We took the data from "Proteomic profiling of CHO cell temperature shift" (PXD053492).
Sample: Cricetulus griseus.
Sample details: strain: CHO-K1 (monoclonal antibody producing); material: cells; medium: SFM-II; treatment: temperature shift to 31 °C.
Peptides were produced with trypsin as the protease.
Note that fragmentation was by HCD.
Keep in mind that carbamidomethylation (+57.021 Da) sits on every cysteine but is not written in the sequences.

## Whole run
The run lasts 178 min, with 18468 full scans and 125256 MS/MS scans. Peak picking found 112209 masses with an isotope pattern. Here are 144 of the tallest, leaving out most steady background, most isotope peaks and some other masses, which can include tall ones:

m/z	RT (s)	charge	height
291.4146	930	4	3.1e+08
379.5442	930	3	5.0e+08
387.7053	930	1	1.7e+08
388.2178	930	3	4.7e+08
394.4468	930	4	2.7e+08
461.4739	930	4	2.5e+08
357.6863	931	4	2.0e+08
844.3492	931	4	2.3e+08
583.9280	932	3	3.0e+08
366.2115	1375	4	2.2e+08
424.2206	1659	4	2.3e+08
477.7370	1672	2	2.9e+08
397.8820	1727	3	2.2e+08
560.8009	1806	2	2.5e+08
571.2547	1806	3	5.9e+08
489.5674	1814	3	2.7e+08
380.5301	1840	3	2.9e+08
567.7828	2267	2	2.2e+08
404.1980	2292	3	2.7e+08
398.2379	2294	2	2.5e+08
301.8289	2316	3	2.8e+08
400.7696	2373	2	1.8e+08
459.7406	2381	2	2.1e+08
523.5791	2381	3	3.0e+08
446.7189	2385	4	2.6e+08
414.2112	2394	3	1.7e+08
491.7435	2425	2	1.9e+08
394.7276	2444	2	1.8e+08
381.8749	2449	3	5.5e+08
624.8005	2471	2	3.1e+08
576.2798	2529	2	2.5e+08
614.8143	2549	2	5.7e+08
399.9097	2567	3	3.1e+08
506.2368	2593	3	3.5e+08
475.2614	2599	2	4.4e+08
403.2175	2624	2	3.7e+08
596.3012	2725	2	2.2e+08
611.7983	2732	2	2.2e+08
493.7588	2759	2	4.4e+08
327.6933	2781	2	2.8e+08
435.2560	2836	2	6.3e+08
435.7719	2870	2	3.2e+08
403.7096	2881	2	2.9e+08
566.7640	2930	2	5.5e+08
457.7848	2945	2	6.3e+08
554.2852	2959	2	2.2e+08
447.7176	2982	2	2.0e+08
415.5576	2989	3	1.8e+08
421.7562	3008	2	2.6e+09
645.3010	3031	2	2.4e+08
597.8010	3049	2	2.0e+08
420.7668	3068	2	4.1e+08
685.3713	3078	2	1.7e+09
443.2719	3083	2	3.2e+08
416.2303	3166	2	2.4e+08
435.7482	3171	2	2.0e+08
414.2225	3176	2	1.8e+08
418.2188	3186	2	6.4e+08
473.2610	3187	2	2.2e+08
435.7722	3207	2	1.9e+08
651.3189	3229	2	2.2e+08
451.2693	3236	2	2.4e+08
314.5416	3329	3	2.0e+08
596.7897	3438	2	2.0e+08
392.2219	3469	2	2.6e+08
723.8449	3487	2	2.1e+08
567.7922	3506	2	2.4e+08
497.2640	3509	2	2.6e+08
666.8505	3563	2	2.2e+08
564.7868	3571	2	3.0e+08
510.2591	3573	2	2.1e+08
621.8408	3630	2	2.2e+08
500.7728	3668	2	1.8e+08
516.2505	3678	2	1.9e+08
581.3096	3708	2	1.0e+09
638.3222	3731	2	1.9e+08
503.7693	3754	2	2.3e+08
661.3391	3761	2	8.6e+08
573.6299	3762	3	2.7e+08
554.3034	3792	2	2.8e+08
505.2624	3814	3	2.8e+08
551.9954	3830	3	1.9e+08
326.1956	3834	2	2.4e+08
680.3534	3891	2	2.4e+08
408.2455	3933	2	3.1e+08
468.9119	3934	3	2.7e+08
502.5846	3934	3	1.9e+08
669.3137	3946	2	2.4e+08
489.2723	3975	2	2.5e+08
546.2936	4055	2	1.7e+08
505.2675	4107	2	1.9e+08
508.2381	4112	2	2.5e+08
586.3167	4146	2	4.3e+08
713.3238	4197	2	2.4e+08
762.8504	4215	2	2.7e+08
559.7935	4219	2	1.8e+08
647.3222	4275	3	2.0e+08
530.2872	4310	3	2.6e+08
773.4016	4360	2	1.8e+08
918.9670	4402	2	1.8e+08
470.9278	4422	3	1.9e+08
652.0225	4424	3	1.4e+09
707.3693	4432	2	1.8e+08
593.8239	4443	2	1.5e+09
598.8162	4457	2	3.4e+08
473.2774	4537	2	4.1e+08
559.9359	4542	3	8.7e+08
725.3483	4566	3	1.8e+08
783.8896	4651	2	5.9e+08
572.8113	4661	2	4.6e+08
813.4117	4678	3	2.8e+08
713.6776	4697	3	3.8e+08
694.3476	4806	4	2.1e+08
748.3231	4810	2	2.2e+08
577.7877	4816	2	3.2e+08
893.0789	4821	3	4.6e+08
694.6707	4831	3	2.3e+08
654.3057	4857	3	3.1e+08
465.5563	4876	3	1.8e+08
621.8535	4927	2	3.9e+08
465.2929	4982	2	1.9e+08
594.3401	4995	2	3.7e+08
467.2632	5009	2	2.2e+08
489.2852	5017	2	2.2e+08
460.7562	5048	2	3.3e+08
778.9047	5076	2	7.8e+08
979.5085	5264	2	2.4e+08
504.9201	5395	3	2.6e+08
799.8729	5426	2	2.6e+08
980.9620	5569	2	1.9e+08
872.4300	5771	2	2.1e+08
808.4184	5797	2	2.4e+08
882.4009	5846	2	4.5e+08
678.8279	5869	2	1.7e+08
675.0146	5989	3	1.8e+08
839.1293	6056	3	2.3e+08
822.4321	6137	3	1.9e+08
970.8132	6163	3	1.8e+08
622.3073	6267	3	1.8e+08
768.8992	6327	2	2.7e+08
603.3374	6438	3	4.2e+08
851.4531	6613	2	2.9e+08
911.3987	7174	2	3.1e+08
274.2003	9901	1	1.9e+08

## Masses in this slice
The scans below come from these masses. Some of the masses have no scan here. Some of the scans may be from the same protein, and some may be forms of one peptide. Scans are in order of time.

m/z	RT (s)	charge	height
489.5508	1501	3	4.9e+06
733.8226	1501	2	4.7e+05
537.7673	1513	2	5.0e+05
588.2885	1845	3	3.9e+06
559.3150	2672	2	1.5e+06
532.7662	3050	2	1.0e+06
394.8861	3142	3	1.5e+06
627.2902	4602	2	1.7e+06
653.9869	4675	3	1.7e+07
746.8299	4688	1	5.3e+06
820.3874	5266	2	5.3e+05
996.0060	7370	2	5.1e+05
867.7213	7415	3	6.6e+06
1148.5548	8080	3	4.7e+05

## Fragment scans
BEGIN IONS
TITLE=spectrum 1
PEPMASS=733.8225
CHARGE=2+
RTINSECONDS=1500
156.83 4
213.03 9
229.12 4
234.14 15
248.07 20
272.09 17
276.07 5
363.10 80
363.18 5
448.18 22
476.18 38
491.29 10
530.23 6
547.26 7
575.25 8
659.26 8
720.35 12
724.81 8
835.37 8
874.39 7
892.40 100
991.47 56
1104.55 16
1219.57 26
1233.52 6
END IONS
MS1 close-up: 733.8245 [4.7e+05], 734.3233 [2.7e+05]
Hits: {"SCDLVGDNDKESK": 0.99}
From: Cation-dependent mannose-6-phosphate receptor (M6pr, A0A8C2MCD2)
Labelled peaks: internal DL at 229.12 | y2 at 234.14 | b2 at 248.07 | internal CD at 276.07 | b3 at 363.10 | y3 at 363.18 | a4 at 448.18 | b4 at 476.18 | y4 at 491.29 | a5 at 547.26 | b5 at 575.25 | y6 at 720.35 | prec-H2O 2+ at 724.81 | y7 at 835.37 | y8-H2O at 874.39 | y8 at 892.40 | y9 at 991.47 | y10 at 1104.55 | y11 at 1219.57 | b11 at 1233.52

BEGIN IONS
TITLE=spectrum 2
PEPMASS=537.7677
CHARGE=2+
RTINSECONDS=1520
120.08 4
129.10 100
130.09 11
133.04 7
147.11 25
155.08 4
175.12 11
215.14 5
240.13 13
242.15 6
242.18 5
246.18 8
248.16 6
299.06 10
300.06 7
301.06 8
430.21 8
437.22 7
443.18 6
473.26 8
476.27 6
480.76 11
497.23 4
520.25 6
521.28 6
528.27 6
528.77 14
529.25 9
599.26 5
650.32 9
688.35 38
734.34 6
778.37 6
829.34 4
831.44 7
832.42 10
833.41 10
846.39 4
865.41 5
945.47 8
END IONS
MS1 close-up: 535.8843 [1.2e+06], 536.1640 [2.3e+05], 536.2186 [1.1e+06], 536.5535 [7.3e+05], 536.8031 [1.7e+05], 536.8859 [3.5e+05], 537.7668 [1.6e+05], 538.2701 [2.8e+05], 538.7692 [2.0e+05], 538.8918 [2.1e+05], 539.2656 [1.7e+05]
Hits: {"[+42.0106]-SEKPDTEVK": 0.99}
From: tRNA (uracil-5-)-methyltransferase homolog A (Trmt2a, G3HEQ2)
Labelled peaks: y1-H2O at 129.10 | y1-NH3 at 130.09 | y1 at 147.11 | y2 at 246.18 | internal PDTE at 443.18 | y8 2+ at 473.26 | y4 at 476.27 | prec-H2O 2+ at 528.77 | prec-NH3 2+ at 529.25 | b5 at 599.26 | y6 at 688.35 | b7 at 829.34 | y8 at 945.47

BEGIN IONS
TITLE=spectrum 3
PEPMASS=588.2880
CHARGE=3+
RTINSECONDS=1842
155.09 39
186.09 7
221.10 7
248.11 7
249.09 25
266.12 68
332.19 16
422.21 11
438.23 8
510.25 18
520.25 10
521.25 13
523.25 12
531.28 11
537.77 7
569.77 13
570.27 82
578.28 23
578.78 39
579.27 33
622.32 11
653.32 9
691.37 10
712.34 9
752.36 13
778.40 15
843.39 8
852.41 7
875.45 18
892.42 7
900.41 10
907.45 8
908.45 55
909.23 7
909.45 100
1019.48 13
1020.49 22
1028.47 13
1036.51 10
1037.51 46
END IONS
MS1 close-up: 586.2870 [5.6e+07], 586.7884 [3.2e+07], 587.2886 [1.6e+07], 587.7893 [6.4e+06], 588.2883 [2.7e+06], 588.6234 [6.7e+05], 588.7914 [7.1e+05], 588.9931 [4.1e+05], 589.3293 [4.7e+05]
Hits: {"QKEGAEGTSPSLSAASSR": 0.60}
From: ATPase family gene 2 protein homolog A (Spata5, G3HTL1), if the peptide is right
Labelled peaks: y9 2+ at 438.23 | y6 at 578.28 | y7 at 691.37 | y8 at 778.40 | y9 at 875.45

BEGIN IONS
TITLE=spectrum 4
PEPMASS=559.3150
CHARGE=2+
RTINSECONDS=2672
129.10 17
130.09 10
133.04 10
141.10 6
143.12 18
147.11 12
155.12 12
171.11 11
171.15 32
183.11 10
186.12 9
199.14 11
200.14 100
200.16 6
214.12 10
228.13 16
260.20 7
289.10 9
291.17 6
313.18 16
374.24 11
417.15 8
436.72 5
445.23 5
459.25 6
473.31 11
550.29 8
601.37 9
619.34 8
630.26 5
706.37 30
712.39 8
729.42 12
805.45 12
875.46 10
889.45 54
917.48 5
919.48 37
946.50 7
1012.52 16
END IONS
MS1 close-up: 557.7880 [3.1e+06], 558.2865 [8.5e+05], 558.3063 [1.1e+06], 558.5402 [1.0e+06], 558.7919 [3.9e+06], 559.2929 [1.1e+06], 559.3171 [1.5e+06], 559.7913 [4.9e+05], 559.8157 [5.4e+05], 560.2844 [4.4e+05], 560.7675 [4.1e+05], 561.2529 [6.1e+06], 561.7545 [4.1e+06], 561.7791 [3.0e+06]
Hits: {"VVNVSSLQGSK": 0.99}
From: Carbonyl reductase (NADPH) (CHO-CR, Q9JJN7)
Labelled peaks: y1-H2O at 129.10 | y1-NH3 at 130.09 | y1 at 147.11 | a2 at 171.15 | b2 at 199.14 | y3 at 291.17 | b3 at 313.18 | y6 at 619.34 | y7 at 706.37 | y8 at 805.45 | y9 at 919.48

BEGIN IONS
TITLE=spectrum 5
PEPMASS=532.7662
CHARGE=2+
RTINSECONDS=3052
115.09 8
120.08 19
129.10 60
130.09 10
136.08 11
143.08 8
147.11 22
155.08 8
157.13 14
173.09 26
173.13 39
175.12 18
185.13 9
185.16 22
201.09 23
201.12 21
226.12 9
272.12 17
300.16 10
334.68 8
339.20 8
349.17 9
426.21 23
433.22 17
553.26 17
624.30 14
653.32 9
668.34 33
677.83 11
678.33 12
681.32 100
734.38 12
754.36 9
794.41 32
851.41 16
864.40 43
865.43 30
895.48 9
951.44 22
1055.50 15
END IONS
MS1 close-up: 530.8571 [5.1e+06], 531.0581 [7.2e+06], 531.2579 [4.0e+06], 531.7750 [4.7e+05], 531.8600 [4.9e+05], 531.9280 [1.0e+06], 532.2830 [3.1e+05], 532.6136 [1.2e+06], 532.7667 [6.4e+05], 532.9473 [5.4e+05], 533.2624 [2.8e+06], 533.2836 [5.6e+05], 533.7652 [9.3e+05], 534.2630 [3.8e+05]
Hits: {"LSSEEMAGLK": 0.65}
From: tRNA (uracil-5-)-methyltransferase homolog A (Trmt2a, G3HEQ2), if the peptide is right
Labelled peaks: y1-H2O at 129.10 | y1-NH3 at 130.09 | y1 at 147.11 | a2 at 173.13 | b2 at 201.12 | y8 at 864.40 | y9 at 951.44

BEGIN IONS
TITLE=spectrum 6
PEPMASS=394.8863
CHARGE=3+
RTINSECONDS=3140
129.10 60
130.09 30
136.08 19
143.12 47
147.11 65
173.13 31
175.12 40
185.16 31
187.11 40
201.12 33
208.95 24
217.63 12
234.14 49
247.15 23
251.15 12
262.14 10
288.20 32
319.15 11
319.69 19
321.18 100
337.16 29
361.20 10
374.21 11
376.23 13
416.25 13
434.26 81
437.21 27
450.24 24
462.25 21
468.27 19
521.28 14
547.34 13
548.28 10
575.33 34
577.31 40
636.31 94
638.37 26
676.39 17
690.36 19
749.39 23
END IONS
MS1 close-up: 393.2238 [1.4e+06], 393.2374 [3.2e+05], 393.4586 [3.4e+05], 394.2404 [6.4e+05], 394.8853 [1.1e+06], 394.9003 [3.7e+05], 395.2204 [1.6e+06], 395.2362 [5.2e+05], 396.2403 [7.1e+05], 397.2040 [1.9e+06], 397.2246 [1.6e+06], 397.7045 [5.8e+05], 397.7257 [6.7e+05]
Hits: {"AQHLADILSSK": 0.99}
From: Probable ATP-dependent RNA helicase DDX20 (Ddx20, A0A8C2QHV1)
Labelled peaks: y1-H2O at 129.10 | y1-NH3 at 130.09 | y1 at 147.11 | internal LS-CO at 173.13 | internal LS at 201.12 | y4 2+ at 217.63 | y2 at 234.14 | internal HL at 251.15 | b3-H2O at 319.15 | y3 at 321.18 | b3 at 337.16 | y4-H2O at 416.25 | y4 at 434.26 | internal HLAD at 437.21 | b4 at 450.24 | b5 at 521.28 | y5 at 547.34 | b6 at 636.31 | b7 at 749.39

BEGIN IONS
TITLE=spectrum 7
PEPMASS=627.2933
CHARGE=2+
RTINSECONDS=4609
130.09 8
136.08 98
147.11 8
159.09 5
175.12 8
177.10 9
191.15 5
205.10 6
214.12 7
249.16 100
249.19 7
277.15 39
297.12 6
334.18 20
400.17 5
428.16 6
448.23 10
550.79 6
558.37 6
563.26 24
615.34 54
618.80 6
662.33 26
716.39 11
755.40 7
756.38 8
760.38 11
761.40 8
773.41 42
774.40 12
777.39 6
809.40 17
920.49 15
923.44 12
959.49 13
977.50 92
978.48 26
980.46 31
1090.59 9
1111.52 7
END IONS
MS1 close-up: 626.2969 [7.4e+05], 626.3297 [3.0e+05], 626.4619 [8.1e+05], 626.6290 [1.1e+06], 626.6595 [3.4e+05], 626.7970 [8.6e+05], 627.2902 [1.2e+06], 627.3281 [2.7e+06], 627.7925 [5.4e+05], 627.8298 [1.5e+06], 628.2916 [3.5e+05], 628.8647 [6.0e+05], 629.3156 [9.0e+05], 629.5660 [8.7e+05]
Hits: {"AAMGNFVDLCR": 0.90}
From: tRNA (uracil-5-)-methyltransferase homolog A (Trmt2a, G3HEQ2)
Labelled peaks: y1 at 175.12 | b5-NH3 at 428.16 | y3 at 448.23 | y4 at 563.26 | y5 at 662.33 | y6 at 809.40 | y7 at 923.44 | y8 at 980.46

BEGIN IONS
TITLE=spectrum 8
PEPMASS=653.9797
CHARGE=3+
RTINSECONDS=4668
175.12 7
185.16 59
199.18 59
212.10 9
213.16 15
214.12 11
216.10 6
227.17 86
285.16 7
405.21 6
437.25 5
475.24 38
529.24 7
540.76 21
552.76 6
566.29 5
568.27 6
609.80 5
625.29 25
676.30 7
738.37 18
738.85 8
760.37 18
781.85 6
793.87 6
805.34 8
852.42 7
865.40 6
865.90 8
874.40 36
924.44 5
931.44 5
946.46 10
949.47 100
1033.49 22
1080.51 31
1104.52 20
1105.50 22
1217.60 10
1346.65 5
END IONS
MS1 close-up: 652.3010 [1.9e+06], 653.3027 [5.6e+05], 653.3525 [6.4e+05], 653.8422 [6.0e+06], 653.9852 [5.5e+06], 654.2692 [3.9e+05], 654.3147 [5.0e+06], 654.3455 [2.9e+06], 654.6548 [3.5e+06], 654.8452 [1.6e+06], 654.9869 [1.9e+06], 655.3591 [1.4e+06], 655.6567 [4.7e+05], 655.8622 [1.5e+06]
Hits: {"VNALTNELSNVEFHCGR": 0.90}
From: tRNA (uracil-5-)-methyltransferase homolog A (Trmt2a, G3HEQ2)
Labelled peaks: y1 at 175.12 | b2 at 214.12 | b3 at 285.16 | y4 at 529.24 | y5 at 676.30 | y13 2+ at 781.85 | y6 at 805.34 | y15-NH3 2+ at 865.40 | y15-NH3 2+ iso1 at 865.90 | y9 at 1105.50

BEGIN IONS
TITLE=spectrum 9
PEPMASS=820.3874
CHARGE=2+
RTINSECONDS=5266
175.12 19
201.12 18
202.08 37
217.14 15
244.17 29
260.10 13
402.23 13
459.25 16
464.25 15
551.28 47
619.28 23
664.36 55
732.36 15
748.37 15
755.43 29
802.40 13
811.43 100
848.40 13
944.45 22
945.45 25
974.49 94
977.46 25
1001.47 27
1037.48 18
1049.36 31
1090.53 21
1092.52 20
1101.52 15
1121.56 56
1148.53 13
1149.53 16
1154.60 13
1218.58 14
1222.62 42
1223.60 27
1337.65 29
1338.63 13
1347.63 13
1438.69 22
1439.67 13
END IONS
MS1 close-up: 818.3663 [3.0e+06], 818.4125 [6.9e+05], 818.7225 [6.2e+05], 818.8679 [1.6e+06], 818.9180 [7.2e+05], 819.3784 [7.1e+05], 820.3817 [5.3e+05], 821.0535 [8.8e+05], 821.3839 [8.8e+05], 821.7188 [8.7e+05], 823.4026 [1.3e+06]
Hits: {"SNTDTFYFISSTTR": 0.90}
From: ATPase family gene 2 protein homolog A (Spata5, G3HTL1)
Labelled peaks: y1 at 175.12 | internal IS at 201.12 | b2 at 202.08 | y4 at 464.25 | y5 at 551.28 | y6 at 664.36 | y7 at 811.43 | y8 at 974.49 | y9 at 1121.56 | y10 at 1222.62 | y11 at 1337.65 | y12 at 1438.69
Further peaks fit a co-eluting peptide: DMHGDSEYNIM[+15.9949]FGPDICGPGTK, 3+, precursor 819.67. Ions: y4 at 402.23 | y5 at 459.25 | y6 at 619.28 | y9 at 944.45 | y10 at 1001.47 | b9 at 1049.36

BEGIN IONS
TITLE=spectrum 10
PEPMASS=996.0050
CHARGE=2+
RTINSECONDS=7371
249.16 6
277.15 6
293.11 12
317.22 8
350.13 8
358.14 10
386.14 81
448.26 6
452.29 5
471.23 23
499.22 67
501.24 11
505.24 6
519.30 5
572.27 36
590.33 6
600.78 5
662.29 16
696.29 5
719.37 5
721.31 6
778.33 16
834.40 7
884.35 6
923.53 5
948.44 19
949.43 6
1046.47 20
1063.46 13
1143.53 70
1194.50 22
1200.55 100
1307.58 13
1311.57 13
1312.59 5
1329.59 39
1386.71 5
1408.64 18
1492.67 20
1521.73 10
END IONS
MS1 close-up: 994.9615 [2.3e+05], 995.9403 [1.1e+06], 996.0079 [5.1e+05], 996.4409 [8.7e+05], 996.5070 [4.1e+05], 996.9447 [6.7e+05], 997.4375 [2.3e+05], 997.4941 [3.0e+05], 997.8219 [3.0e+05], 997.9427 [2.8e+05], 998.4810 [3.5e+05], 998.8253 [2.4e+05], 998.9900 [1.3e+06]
Hits: {"VVASLLTLMDGIGSEGSEGR": 0.90}
From: ATPase family gene 2 protein homolog A (Spata5, G3HTL1)
Labelled peaks: b5-H2O at 452.29 | y5 at 505.24 | y7 at 721.31 | y8 at 778.33 | y10 at 948.44 | y11 at 1063.46 | y12 at 1194.50 | y13 at 1307.58 | y14 at 1408.64 | y15 at 1521.73

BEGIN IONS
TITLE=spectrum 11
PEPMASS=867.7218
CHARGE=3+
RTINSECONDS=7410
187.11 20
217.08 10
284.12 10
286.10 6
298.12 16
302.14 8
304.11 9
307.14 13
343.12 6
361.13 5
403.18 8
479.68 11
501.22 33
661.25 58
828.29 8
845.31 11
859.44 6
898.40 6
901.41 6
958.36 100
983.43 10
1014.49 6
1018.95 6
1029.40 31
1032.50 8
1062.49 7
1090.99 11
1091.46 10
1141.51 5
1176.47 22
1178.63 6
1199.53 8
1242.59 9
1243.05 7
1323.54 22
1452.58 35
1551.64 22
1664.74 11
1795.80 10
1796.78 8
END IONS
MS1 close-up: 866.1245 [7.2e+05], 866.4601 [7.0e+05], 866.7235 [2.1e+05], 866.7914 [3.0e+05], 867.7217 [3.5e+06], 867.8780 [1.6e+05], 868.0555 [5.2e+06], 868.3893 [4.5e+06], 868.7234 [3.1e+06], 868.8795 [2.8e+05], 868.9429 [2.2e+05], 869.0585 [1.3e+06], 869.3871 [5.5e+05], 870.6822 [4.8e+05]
Hits: no reliable match

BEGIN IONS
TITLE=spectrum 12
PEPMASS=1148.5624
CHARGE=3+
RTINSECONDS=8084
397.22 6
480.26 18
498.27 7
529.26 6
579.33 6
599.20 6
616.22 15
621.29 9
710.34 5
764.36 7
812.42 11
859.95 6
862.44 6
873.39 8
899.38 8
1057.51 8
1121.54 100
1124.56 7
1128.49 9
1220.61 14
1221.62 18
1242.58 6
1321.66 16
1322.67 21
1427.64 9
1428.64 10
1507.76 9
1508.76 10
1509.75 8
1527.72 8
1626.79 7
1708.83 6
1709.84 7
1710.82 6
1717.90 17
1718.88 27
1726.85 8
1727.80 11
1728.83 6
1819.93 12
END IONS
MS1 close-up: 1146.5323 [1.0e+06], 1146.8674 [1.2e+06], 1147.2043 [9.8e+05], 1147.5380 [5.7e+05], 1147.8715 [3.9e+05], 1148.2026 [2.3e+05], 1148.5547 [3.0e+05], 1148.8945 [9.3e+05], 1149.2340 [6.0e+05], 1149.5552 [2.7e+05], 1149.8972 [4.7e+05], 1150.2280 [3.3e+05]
Hits: {"QEGDGEPSVTQIADVVTPLWTVPYSEQLEQK": 0.90}
From: tRNA (uracil-5-)-methyltransferase homolog A (Trmt2a, G3HEQ2)
Labelled peaks: internal PLW at 397.22 | internal TPLW at 498.27 | b6-NH3 at 599.20 | b6 at 616.22 | b9 at 899.38 | y9 at 1121.54 | b11 at 1128.49 | y10 at 1220.61 | y10 iso1 at 1221.62 | y11 at 1321.66 | y11 iso1 at 1322.67 | b14 at 1427.64 | b14 iso1 at 1428.64 | y12 at 1507.76 | y12 iso1 at 1508.76 | b17-H2O at 1708.83 | b17-H2O iso1 at 1709.84 | y14 at 1717.90 | b17 at 1726.85

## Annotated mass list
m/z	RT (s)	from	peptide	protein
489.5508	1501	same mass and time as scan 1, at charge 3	SCDLVGDNDKESK	M6pr
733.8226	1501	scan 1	SCDLVGDNDKESK	M6pr
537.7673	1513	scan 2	[+42.0106]-SEKPDTEVK	Trmt2a
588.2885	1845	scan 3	QKEGAEGTSPSLSAASSR (uncertain)	Spata5, if the peptide is right
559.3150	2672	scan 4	VVNVSSLQGSK	CHO-CR
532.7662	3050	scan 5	LSSEEMAGLK (uncertain)	Trmt2a, if the peptide is right
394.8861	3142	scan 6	AQHLADILSSK	Ddx20
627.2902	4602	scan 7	AAMGNFVDLCR	Trmt2a
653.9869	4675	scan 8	VNALTNELSNVEFHCGR	Trmt2a
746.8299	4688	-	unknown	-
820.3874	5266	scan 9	SNTDTFYFISSTTR	Spata5
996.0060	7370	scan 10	VVASLLTLMDGIGSEGSEGR	Spata5
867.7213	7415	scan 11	unknown	-
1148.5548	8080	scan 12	QEGDGEPSVTQIADVVTPLWTVPYSEQLEQK	Trmt2a

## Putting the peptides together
- Scans 2, 7, 8 and 12: 4 peptides of tRNA (uracil-5-)-methyltransferase homolog A (Trmt2a, G3HEQ2). These scans cover residues 2-10, 158-188, 473-489 and 543-553 of its 625 residues. Scan 5 may belong here too.
- Scans 9 and 10: 2 peptides of ATPase family gene 2 protein homolog A (Spata5, G3HTL1). These scans cover residues 318-331 and 473-492 of its 893 residues. Scan 3 may belong here too.